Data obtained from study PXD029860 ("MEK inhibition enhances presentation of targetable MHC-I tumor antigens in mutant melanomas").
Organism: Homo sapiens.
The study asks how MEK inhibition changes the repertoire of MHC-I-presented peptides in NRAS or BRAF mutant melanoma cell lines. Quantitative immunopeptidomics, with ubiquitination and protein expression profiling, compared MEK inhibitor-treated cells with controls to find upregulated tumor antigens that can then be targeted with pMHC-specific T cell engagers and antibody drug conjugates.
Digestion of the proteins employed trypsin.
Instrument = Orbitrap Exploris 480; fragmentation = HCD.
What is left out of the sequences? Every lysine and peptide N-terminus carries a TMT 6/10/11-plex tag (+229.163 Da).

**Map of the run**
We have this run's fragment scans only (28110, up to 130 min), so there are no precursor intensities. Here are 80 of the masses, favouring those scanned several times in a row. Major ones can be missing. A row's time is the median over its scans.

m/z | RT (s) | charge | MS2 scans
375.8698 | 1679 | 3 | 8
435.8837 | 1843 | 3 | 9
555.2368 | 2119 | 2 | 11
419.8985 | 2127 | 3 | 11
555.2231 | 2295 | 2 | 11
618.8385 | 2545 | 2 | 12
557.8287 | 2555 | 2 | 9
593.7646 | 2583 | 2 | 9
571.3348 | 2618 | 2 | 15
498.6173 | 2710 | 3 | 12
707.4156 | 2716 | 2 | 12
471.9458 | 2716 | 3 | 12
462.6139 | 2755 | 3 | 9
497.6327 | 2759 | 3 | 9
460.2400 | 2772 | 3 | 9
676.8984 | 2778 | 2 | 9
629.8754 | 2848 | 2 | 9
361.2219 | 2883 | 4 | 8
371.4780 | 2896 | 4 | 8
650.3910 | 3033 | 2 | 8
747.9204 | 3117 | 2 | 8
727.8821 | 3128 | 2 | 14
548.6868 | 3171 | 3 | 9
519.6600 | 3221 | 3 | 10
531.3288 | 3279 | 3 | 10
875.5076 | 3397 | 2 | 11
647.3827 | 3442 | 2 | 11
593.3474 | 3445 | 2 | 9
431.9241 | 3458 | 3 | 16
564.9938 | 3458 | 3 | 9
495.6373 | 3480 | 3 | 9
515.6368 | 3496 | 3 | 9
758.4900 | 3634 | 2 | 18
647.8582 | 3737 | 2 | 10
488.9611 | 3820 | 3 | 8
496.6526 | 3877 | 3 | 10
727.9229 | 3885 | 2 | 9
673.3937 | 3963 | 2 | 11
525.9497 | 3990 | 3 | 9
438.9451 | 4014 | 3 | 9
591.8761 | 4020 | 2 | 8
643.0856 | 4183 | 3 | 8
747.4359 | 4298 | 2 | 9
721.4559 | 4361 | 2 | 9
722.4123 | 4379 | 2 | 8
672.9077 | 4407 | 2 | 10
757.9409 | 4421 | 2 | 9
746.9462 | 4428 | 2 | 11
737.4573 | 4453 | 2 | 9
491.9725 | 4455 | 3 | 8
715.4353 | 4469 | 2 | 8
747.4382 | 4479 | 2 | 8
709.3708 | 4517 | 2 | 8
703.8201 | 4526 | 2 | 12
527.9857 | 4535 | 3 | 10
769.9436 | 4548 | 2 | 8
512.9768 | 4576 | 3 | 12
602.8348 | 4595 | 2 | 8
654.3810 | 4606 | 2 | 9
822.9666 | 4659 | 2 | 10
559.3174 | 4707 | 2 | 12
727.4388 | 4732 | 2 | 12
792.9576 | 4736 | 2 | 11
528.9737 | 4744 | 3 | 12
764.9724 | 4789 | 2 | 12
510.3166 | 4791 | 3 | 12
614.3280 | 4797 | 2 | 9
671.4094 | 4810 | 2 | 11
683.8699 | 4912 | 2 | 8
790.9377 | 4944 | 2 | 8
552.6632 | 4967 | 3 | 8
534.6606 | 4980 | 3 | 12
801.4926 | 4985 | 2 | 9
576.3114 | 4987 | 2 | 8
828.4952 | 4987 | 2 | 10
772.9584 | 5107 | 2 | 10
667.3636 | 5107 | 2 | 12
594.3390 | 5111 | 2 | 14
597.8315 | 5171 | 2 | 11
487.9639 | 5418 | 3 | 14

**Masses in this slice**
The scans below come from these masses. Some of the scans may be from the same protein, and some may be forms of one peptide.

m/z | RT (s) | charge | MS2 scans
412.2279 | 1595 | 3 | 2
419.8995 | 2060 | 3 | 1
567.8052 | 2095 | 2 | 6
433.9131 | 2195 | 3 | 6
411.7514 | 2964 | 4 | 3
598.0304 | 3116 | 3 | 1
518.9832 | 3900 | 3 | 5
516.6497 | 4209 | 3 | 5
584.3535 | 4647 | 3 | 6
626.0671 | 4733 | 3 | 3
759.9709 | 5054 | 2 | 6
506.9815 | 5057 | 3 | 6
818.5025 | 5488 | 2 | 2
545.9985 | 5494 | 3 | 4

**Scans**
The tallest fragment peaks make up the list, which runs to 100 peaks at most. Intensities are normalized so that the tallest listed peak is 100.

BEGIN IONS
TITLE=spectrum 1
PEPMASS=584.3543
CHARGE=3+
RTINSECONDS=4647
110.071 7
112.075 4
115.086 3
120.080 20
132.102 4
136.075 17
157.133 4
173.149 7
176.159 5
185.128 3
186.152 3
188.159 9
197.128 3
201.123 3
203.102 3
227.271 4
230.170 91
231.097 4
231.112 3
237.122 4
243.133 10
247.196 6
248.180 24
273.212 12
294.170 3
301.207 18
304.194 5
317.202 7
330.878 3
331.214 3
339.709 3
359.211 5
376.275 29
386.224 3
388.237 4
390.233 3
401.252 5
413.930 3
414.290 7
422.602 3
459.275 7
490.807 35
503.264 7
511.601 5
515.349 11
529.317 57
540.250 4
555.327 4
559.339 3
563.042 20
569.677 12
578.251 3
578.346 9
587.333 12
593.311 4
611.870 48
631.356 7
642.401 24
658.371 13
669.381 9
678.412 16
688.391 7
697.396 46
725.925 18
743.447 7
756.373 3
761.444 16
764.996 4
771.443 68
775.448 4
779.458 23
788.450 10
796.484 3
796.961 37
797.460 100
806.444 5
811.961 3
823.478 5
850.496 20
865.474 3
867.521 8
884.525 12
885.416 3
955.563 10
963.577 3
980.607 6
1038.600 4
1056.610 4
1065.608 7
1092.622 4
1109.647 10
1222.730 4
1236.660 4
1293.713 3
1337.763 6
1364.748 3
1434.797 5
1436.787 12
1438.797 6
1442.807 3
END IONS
Leading candidate: ALDIEIATYRK (99%)
From: Vimentin (VIM, P08670) (or a close relative)
Annotation:
intact tag 230.17
b5 771.44
b3 529.32
y8^2 611.87
y6^2 490.81
y1 376.28
b4 642.40
y4-17 779.46
y5-17 850.50
b1 301.21
y10^2 725.93
immonium Y 136.08
y3-17 678.41
b6 884.53
a1 273.21
y2-17 515.35
b7 955.56
int(IE) 243.13
y7 1109.65
y9^2 669.38
precursor-18^3 578.35
y5 867.52
b10^2 688.39
b2 414.29
a5 743.45
y6 980.61
y9 1337.76
y7^2 555.33
y7-17 1092.62
b8-18 1038.60
y8 1222.73
b8 1056.61
int(IA-28) 157.13
int(IA) 185.13
y4-17^2 390.23
y4 796.48
y3-17^2 339.71
y6-17 963.58

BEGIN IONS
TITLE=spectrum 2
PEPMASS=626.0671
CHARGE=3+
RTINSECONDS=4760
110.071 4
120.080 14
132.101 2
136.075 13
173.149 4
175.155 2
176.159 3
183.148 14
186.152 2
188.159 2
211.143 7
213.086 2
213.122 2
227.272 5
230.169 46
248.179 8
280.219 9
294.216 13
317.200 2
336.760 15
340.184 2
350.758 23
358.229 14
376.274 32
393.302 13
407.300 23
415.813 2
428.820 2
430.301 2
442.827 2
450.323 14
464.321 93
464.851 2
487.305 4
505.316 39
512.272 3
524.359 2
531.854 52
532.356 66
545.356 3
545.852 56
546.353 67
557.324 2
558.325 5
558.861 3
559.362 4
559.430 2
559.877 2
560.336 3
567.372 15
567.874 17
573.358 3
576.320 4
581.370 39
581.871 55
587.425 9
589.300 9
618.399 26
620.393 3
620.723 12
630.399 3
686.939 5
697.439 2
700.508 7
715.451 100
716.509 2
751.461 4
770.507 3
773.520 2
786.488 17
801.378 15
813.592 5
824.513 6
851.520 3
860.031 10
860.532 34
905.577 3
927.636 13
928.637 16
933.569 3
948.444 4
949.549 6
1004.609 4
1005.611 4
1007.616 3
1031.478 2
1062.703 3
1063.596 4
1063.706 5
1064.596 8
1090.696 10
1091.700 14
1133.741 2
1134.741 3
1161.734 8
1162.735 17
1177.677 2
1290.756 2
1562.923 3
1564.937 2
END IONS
Leading candidate: KLLNYAPLEK (99%)
From: DNA-directed RNA polymerases I, II, and III subunit RPABC5 (POLR2L, P62875)
Annotation:
y4 715.45
b4^2 464.32
b5^2+i 546.35
b5^2 545.85
b6^2+i 581.87
intact tag 230.17
b6^2 581.37
y2 505.32
y1 376.27
y3 618.40
b3^2 407.30
b2^2 350.76
y5 786.49
int(PL-28) 183.15
y4^2 358.23
b1^2 294.22
b4 927.64
immonium Y 136.08
b5 1090.70
b1 587.43
b6 1161.73
b2 700.51
int(PL) 211.14
y6 949.55
b3 813.59
y2-18 487.31
y7 1063.60
a5 1062.70
precursor-17^3 620.39
a6 1133.74
a1 559.43
int(PLE) 340.18
y4-18 697.44

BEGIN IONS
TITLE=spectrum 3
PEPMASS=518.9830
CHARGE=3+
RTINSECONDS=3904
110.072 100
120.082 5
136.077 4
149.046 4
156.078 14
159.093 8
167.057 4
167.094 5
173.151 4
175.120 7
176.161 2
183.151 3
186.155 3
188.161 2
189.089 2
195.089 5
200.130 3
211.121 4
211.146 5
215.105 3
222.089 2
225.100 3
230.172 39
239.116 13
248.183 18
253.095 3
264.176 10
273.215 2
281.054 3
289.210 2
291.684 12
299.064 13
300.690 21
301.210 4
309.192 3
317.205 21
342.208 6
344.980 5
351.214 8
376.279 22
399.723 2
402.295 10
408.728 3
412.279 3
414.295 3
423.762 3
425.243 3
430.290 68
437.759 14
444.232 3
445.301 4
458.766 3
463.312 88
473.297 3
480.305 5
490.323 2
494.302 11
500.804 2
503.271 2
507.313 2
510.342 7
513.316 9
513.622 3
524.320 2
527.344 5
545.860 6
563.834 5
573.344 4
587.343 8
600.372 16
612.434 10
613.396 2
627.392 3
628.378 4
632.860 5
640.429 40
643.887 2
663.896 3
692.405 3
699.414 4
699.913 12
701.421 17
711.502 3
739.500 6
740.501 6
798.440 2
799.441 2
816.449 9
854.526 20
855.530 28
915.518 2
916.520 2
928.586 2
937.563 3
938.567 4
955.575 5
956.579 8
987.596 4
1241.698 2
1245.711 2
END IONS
Leading candidate: SLPLVDTHSK (99%)
From: Vimentin (VIM, P08670)
Annotation:
immonium H 110.07
y2 463.31
b2 430.29
b4 640.43
intact tag 230.17
y1 376.28
b1 317.21
y3^2 300.69
b6 854.53
y4 701.42
y3 600.37
int(TH) 239.12
y3-18^2 291.68
a2 402.30
a4 612.43
y5 816.45
y4^2 351.21
b5 739.50
y4-18^2 342.21
b3 527.34
int(LP) 211.15
b7 955.58
int(TH-28) 211.12
y2-18 445.30
int(HS) 225.10
int(VD) 215.11
int(LP-28) 183.15
int(PLVD) 425.24
b7-18 937.56
a5 711.50
y5^2 408.73
b2-18 412.28
y6+i 916.52
y6 915.52
y5-18^2 399.72
y5-18+i 799.44
y5-18 798.44
a1 289.21

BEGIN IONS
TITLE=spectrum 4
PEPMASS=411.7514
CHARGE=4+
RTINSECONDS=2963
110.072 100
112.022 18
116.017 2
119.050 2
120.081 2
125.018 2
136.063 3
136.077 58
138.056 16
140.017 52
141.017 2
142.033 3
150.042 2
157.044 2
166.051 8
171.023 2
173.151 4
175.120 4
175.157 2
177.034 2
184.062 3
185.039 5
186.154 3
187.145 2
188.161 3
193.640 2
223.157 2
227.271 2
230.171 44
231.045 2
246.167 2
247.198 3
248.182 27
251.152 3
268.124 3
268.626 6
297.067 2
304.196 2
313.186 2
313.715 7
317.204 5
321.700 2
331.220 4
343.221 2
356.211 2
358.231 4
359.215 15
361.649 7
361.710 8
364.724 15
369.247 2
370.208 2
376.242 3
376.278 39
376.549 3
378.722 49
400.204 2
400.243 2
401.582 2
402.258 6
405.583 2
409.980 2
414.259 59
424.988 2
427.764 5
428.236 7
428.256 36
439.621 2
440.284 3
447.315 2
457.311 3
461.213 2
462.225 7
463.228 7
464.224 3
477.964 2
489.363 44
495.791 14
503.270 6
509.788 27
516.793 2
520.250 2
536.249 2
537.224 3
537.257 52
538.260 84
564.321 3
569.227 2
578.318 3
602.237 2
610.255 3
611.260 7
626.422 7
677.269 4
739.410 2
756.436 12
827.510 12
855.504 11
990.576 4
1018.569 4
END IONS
Leading candidate: RAQGNVYHLK (99%)
From: LIM domain transcription factor LMO4 (LMO4, P61968)
Annotation:
immonium H 110.07
immonium Y 136.08
b5^2 378.72
intact tag 230.17
y2 489.36
y1 376.28
b6^2 428.26
b7^2 509.79
a6 827.51
b5 756.44
b6 855.50
y3^2 313.72
y3 626.42
b7 1018.57
a7 990.58
b8^2 578.32
b2 457.31
b2-17 440.28
b5-17^2 370.21
b4^2 321.70
b4-17^2 313.19
b5-17 739.41
b1^2 193.64

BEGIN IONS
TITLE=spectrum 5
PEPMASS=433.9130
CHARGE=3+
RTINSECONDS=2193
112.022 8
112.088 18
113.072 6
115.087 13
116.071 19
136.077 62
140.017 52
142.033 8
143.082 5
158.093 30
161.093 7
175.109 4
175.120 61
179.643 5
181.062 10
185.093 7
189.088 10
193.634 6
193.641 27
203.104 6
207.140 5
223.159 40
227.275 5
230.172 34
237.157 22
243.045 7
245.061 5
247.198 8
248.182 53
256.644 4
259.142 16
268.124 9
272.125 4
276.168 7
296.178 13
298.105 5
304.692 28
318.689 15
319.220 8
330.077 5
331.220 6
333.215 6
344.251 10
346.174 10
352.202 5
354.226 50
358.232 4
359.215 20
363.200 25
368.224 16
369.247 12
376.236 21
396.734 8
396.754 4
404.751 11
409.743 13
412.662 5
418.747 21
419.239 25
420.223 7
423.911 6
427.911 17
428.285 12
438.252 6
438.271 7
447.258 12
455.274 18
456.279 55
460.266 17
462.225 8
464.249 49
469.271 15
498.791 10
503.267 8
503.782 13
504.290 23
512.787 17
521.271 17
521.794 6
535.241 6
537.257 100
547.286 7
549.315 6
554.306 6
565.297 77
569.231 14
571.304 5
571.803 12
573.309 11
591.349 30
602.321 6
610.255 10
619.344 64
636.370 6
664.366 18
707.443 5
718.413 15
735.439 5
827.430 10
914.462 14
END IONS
Leading candidate: RSYVTTSTR (99%)
From: Vimentin (VIM, P08670)
Annotation:
y5 565.30
b3-17 619.34
immonium Y 136.08
y1 175.12
b2-17 456.28
y4 464.25
intact tag 230.17
y1-17 158.09
b1^2 193.64
y3 363.20
b2^2 237.16
b5^2 418.75
b4-18^2 359.22
immonium R-17 112.09
y6 664.37
precursor-18^3 427.91
b6-18^2 460.27
b7^2 512.79
y2-17 259.14
b4^2 368.22
b3^2 318.69
b4-17 718.41
b6^2 469.27
y8 914.46
b7-18^2 503.78
b5-18^2 409.74
int(TS) 189.09
y3-17 346.17
y7 827.43
y2 276.17
y5-18 547.29
int(TS-28) 161.09
int(TT-18) 185.09
b3 636.37
int(TT) 203.10
b8-18^2 554.31
a4 707.44
b4 735.44
int(TT-28) 175.11

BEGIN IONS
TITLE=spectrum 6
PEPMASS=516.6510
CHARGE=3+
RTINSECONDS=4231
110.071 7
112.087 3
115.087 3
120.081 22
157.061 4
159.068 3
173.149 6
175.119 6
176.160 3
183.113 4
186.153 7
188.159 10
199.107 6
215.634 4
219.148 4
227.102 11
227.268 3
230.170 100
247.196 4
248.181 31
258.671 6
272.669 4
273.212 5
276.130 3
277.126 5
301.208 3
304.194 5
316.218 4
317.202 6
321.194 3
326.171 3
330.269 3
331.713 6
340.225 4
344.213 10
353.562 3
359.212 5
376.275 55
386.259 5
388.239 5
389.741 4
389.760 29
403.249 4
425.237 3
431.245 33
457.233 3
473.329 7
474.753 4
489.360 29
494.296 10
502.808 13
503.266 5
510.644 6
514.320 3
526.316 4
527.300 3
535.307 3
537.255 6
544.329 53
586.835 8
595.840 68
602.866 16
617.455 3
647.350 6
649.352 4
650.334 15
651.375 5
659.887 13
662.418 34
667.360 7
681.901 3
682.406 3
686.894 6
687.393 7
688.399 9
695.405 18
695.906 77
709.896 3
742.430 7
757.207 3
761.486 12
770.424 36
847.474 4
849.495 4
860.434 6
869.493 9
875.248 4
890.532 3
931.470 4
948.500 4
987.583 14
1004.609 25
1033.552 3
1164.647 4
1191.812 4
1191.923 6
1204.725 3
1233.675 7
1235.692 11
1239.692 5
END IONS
Leading candidate: NSLPEVFRK (99%)
From: Protein-L-histidine N-pros-methyltransferase (METTL9, Q9H1A3)
Annotation:
intact tag 230.17
y1 376.28
b3 544.33
b5 770.42
y3-17 662.42
b2 431.25
y4^2 389.76
y6 1004.61
immonium F 120.08
y8^2 602.87
y6-17 987.58
y6^2 502.81
y4-17 761.49
b1 344.21
y6-17^2 494.30
b6 869.49
b8^2 586.84
a5 742.43
precursor-18^3 510.64
y3-17^2 331.71
a2 403.25
b3-18 526.32
y3^2 340.23
a1 316.22
y8 1204.73
y5-17 890.53
int(PEV) 326.17
immonium R-17 112.09
b3-17 527.30

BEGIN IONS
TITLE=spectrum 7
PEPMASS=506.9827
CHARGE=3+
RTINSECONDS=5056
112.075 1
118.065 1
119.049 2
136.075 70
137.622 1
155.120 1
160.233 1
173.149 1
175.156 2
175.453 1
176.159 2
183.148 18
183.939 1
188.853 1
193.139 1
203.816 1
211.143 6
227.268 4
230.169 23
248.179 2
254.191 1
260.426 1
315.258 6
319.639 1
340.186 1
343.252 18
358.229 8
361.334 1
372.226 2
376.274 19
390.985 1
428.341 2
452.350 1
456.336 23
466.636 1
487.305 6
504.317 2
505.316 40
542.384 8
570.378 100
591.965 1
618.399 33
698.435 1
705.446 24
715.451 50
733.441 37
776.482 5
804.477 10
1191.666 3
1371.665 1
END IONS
Compared with scan 2, this peptide measures about 357.25 Da lighter. Shared peaks include that scan's y1, y2, y3, y4 and y4^2. Shifted by that mass: that scan's b2 to 343.25 (b1 here), b3 to 456.34 (b2 here), b4 to 570.38 (b3 here), b5 to 733.44 (b4 here), b6 to 804.48 (b5 here).
Leading candidate: LLNYAPLEK (99%)
From: DNA-directed RNA polymerases I, II, and III subunit RPABC5 (POLR2L, P62875)
Annotation:
b3 570.38
immonium Y 136.08
y4 715.45
y2 505.32
b4 733.44
y3 618.40
a4 705.45
intact tag 230.17
b2 456.34
y1 376.27
b1 343.25
int(PL-28) 183.15
b5 804.48
a3 542.38
y4^2 358.23
int(PL) 211.14
a1 315.26
y2-18 487.31
a5 776.48
a2 428.34
int(PLE) 340.19

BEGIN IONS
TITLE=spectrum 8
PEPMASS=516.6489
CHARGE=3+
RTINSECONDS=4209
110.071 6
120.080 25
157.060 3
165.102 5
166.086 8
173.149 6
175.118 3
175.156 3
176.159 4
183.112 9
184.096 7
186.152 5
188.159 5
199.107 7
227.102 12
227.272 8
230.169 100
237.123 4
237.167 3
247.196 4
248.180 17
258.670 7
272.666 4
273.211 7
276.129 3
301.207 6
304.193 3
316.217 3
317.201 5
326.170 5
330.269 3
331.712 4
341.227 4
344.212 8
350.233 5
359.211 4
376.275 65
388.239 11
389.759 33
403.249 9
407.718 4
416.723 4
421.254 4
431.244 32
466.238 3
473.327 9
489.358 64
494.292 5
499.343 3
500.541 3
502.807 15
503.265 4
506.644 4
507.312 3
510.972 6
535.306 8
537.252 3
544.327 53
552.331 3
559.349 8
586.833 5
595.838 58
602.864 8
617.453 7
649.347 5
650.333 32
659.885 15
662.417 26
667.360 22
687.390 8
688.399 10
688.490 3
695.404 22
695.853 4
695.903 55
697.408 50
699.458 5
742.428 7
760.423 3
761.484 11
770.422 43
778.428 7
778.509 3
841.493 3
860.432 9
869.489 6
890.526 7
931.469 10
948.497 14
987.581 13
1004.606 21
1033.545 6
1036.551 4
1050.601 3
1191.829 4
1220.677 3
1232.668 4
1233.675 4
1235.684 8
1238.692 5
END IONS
The same precursor as scan 6 and at about the same time. The peaks in common include that scan's b5, b6, b8^2, y1, y4^2, y6, y6^2 and y8^2.
Leading candidate: NSLPEVFRK (99%)
From: Protein-L-histidine N-pros-methyltransferase (METTL9, Q9H1A3)
Annotation:
intact tag 230.17
y1 376.28
b3 544.33
b5 770.42
y4^2 389.76
b2 431.24
y3-17 662.42
immonium F 120.08
y6 1004.61
y6^2 502.81
y6-17 987.58
y4-17 761.48
a2 403.25
b1 344.21
y7^2 559.35
y8^2 602.86
y5-17 890.53
a5 742.43
b6 869.49
precursor-17^3 510.97
y6-17^2 494.29
b8^2 586.83
int(PEV) 326.17
y3-17^2 331.71
y4 778.51
a1 316.22
a6 841.49

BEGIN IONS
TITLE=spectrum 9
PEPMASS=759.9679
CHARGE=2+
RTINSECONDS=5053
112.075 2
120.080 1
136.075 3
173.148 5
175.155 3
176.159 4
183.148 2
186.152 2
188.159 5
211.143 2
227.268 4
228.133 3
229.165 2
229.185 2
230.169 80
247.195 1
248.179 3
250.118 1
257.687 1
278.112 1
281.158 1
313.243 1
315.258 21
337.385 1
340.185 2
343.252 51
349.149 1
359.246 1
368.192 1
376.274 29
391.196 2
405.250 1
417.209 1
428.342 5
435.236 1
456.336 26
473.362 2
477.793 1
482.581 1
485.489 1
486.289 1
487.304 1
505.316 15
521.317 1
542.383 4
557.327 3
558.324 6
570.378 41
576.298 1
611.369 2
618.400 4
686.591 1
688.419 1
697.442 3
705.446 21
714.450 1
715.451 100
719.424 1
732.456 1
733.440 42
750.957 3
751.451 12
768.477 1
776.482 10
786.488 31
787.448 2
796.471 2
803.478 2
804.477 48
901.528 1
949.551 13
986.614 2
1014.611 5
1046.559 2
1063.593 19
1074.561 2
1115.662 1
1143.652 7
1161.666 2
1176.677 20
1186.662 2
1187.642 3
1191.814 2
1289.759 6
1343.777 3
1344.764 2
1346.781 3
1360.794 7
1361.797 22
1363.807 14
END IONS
Same neutral mass as scan 7, at another charge and at about the same time. The peaks in common include that scan's b2, b3, b4, b5, y1, y2, y3 and y4.
Leading candidate: LLNYAPLEK (99%)
From: DNA-directed RNA polymerases I, II, and III subunit RPABC5 (POLR2L, P62875)
Annotation:
y4 715.45
intact tag 230.17
b1 343.25
b5 804.48
b4 733.44
b3 570.38
y5 786.49
y1 376.27
b2 456.34
a4 705.45
a1 315.26
y8 1176.68
y7 1063.59
y2 505.32
y6 949.55
precursor-17^2 751.45
a5 776.48
b8 1143.65
a2 428.34
b7 1014.61
a3 542.38
y3 618.40
int(LN) 228.13
precursor-18^2 750.96
y4-18 697.44
immonium Y 136.08
int(PLE) 340.19
int(PL-28) 183.15
int(LNY) 391.20
int(PL) 211.14
y7-17 1046.56
b5-17 787.45
a7 986.61
b6 901.53
y2-18 487.30
int(NY) 278.11
int(NY-28) 250.12
y5-18 768.48
int(NYA) 349.15
a8 1115.66
y1-17 359.25

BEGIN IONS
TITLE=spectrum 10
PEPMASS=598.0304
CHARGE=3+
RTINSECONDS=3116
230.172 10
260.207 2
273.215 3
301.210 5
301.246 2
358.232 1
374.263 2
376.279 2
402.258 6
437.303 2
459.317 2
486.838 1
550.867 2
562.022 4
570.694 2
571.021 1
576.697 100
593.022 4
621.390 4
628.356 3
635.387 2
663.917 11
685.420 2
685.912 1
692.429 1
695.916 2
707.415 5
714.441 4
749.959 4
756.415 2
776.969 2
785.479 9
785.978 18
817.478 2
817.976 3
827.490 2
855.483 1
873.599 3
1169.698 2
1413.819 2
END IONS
Leading candidate: ATPEQVGKM[+15.9949]K (90%)
From: X-ray repair cross-complementing protein 6 (XRCC6, P12956)
Annotation:
precursor-64^3 576.70
y8-64^2 663.92
intact tag 230.17
b2 402.26
b1 301.21
a1 273.22
b4 628.36
y4-64 873.60
b5 756.42
b8^2 635.39
y2-64 459.32
y1 376.28
y8^2 695.92
a6 827.49
a2 374.26
b6 855.48

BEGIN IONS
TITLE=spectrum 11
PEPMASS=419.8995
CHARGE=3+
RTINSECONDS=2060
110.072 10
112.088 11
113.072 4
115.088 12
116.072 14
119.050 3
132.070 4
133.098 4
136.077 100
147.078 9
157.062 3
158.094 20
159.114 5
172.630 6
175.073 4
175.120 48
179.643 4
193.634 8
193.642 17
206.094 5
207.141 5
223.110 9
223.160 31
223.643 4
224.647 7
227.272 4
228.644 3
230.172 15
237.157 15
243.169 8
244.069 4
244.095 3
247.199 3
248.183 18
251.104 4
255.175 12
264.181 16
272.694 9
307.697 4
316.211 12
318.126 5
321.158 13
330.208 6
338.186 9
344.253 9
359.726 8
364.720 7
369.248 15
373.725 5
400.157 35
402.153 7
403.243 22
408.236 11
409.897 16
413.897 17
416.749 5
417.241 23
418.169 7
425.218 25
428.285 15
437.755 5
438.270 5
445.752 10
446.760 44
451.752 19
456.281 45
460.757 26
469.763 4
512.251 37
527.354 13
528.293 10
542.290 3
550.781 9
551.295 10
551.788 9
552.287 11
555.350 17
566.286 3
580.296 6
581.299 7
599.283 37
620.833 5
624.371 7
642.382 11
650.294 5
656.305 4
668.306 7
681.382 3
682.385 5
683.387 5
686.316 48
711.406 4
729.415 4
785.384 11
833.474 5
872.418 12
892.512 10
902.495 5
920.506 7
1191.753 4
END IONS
Leading candidate: RSVSSSSYR (99%)
From: Vimentin (VIM, P08670)
Annotation:
immonium Y 136.08
y6 686.32
y1 175.12
b2-17 456.28
y5 599.28
y4 512.25
b7^2 460.76
y3 425.22
b6^2 417.24
y1-17 158.09
b7-18^2 451.75
b1^2 193.64
b3-17 555.35
precursor-18^3 413.90
intact tag 230.17
b2^2 237.16
y2-17 321.16
y8 872.42
b6-18^2 408.24
b4-17 642.38
immonium R-17 112.09
y7 785.38
a7 892.51
int(SS-28) 147.08
int(SY-28) 223.11
y2 338.19
b7 920.51
b5-18^2 364.72
y6-18 668.31
b4^2 330.21
b5^2 373.73
b6 833.47
b7-18 902.50
int(SS) 175.07
int(SY) 251.10
b5-17 729.42
int(SS-18) 157.06
b8^2 542.29
b2-17^2 228.64

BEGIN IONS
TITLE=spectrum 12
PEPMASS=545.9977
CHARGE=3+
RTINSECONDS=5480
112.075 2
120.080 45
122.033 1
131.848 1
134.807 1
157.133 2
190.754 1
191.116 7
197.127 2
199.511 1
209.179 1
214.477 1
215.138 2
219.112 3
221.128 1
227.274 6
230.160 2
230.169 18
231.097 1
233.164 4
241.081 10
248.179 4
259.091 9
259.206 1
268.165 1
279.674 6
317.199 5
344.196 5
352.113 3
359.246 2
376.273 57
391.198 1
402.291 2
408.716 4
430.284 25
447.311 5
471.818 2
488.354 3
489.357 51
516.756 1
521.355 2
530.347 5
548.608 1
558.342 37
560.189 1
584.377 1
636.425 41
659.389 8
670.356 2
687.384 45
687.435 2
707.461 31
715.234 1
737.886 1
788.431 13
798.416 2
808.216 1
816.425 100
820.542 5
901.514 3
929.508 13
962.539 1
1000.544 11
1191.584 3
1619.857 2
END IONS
Leading candidate: SLQEEIAFLK (99%)
From: Vimentin (VIM, P08670)
Annotation:
b5 816.43
y1 376.27
y2 489.36
b4 687.38
immonium F 120.08
y3 636.43
b3 558.34
y4 707.46
b2 430.28
intact tag 230.17
a5 788.43
b6 929.51
b7 1000.54
int(EE-18) 241.08
int(EE) 259.09
a4 659.39
int(AF-28) 191.12
y5 820.54
b1 317.20
a3 530.35
a6 901.51
int(AF) 219.11
a2 402.29
b5-18 798.42
y1-17 359.25
b4-17 670.36
int(EE-28) 231.10

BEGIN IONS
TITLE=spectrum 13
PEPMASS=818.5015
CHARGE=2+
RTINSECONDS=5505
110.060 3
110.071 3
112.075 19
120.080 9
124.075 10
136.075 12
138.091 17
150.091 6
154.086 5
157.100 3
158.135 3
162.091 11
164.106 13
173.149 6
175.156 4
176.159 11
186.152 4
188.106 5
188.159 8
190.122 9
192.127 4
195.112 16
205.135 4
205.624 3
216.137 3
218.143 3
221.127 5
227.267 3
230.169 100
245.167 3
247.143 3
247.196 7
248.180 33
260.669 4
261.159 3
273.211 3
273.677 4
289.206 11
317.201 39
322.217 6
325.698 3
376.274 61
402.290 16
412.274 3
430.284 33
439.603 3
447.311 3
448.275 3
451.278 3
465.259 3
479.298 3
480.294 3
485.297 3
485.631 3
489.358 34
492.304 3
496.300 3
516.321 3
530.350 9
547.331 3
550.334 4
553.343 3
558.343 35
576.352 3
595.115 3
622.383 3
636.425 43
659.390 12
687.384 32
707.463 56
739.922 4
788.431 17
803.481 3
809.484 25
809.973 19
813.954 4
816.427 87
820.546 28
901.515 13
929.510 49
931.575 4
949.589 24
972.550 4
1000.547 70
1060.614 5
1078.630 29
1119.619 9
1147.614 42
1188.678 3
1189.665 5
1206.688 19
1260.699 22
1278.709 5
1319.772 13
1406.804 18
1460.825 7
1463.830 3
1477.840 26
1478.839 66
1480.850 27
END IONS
Same neutral mass as scan 12, at another charge and at about the same time. Shared peaks include that scan's b5, b6, b7, y1, y2, y3, y4 and y5.
Leading candidate: SLQEEIAFLK (99%)
From: Vimentin (VIM, P08670)
Annotation:
intact tag 230.17
b5 816.43
b7 1000.55
y1 376.27
y4 707.46
b6 929.51
y3 636.43
b8 1147.61
b1 317.20
b3 558.34
y2 489.36
b2 430.28
b4 687.38
y7 1078.63
y5 820.55
precursor-18^2 809.48
y6 949.59
b9 1260.70
y8 1206.69
precursor-17^2 809.97
a5 788.43
a2 402.29
a6 901.52
y9 1319.77
a4 659.39
a1 289.21
a8 1119.62
immonium F 120.08
a3 530.35
y8-17 1189.67
y7-18 1060.61
a7 972.55
y6-18 931.58
b2-18 412.27
int(FL) 261.16
y8-18 1188.68

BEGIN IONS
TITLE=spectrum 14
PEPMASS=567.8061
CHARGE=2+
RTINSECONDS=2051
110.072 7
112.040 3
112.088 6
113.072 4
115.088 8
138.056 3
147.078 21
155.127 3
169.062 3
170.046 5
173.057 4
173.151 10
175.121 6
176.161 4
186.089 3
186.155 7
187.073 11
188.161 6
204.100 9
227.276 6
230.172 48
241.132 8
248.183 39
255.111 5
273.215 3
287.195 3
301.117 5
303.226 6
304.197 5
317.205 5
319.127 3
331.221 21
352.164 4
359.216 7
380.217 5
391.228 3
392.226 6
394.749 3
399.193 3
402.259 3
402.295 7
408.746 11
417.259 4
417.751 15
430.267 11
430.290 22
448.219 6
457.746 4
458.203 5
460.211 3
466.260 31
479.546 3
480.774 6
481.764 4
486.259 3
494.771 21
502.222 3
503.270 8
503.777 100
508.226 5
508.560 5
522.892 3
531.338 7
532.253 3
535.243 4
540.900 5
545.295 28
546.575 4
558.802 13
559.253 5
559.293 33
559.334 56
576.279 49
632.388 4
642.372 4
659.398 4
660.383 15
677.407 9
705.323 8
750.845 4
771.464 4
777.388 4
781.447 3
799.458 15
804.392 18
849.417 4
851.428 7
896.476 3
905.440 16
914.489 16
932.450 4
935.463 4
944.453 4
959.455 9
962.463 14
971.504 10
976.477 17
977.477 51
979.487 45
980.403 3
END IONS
Leading candidate: TVETRDGQ (99%)
From: Vimentin (VIM, P08670)
Annotation:
b3 559.33
y5 576.28
intact tag 230.17
precursor-17^2 559.29
b6^2 466.26
b2 430.29
y1 147.08
b7^2 494.77
b1 331.22
y7 804.39
b6-17 914.49
b5-17 799.46
b4 660.38
precursor-18^2 558.80
y2-17 187.07
b5^2 408.75
b7-17 971.50
y2 204.10
y6 705.32
a2 402.30
a3 531.34
immonium R-17 112.09
a1 303.23
y5-17 559.25
y3-18 301.12
y4-17 458.20
b6-17^2 457.75
b4-18 642.37
a4 632.39
y2-18 186.09
b7-17^2 486.26
y3 319.13

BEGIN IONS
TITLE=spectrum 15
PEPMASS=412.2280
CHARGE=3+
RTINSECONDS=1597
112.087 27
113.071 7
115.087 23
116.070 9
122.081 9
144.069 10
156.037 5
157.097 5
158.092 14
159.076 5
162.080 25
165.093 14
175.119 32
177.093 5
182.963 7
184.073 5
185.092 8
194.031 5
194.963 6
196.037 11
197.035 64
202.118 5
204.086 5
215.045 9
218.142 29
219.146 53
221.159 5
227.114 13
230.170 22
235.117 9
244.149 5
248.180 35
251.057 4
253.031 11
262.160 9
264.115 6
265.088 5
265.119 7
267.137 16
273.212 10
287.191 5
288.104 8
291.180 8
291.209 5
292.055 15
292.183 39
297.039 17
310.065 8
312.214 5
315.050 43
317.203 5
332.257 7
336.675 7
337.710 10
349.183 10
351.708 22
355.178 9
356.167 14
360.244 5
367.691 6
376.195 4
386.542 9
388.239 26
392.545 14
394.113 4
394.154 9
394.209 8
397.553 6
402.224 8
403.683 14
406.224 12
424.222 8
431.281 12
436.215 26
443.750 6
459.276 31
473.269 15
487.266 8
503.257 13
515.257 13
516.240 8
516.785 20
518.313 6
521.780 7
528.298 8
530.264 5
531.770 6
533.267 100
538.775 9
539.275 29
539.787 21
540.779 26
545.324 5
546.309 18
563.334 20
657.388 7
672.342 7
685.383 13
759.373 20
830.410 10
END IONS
Leading candidate: GTASRPSSSR (99%)
From: Vimentin (VIM, P08670)
Annotation:
y5 533.27
y1 175.12
b3 459.28
immonium R-17 112.09
y4 436.22
b2 388.24
intact tag 230.17
b5^2 351.71
y7-17 759.37
b4 546.31
y5^2 267.14
y1-17 158.09
b5-17 685.38
y5-18 515.26
a3 431.28
precursor-18^3 406.22
y8-17 830.41
y3 349.18
b8^2 487.27
y8^2 424.22
y5-17 516.24
b4-18 528.30
y6-17 672.34
b9-18^2 521.78
y6-17^2 336.68
b7^2 443.75
a4 518.31
b1 287.19
a2 360.24

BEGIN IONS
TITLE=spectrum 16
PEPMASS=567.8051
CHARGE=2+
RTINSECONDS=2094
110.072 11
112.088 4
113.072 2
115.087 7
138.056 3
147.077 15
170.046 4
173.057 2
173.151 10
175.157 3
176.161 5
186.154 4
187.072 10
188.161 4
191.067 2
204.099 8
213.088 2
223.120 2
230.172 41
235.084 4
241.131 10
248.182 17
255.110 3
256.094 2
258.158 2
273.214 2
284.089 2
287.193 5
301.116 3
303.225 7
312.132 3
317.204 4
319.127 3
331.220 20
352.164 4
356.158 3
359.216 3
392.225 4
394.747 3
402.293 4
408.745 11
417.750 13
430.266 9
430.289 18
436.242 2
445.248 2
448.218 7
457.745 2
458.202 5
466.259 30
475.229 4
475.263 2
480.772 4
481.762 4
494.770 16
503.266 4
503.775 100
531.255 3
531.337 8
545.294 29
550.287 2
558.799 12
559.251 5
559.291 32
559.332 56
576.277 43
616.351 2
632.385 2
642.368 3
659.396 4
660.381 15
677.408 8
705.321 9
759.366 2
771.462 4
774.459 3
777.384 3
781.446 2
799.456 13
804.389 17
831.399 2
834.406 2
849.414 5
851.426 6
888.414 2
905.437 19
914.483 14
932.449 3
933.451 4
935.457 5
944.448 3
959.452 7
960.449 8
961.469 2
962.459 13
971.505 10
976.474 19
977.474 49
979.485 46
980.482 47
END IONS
The same precursor as scan 14. The peaks in common include scan 14's b6^2, b7^2, y1, y2, y3, y5, y6 and y7.
Leading candidate: TVETRDGQ (99%)
From: Vimentin (VIM, P08670)
Annotation:
b3 559.33
y5 576.28
intact tag 230.17
precursor-17^2 559.29
b6^2 466.26
b1 331.22
b2 430.29
y7 804.39
b7^2 494.77
y1 147.08
b4 660.38
b6-17 914.48
b5-17 799.46
precursor-18^2 558.80
b5^2 408.75
y2-17 187.07
b7-17 971.51
y6 705.32
a3 531.34
y2 204.10
a1 303.23
y5-17 559.25
y4-17 458.20
immonium R-17 112.09
a2 402.29
y4 475.23
y3-18 301.12
y3 319.13
b4-18 642.37
b6-17^2 457.75
a4 632.39

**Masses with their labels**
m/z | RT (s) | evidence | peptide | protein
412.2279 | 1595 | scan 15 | GTASRPSSSR | VIM
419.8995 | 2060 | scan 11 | RSVSSSSYR | VIM
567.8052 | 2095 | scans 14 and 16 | TVETRDGQ | VIM
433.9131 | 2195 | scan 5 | RSYVTTSTR | VIM
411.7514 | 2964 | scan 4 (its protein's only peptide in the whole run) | RAQGNVYHLK | LMO4 (rests on one peptide)
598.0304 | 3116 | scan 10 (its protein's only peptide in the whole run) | ATPEQVGKM[+15.9949]K | XRCC6 (rests on one peptide)
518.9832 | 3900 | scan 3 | SLPLVDTHSK | VIM
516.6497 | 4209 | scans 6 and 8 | NSLPEVFRK | METTL9
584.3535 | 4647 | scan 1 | ALDIEIATYRK | VIM (or a close relative)
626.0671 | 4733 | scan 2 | KLLNYAPLEK | POLR2L
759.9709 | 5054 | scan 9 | LLNYAPLEK | POLR2L
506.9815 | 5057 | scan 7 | LLNYAPLEK | POLR2L
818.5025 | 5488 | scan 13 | SLQEEIAFLK | VIM
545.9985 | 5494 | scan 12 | SLQEEIAFLK | VIM

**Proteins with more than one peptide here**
- Scans 1, 3, 5, 11, 12, 13, 14, 15 and 16: 7 peptides of Vimentin (VIM, P08670). These scans cover residues 4-12, 19-36, 226-235, 392-402, 430-439 and 446-453 of its 466 residues. 1 of the peptides could also come from a close relative.
- Scans 2, 7 and 9: 2 peptides of DNA-directed RNA polymerases I, II, and III subunit RPABC5 (POLR2L, P62875). These scans cover residues 58-67 of its 67 residues.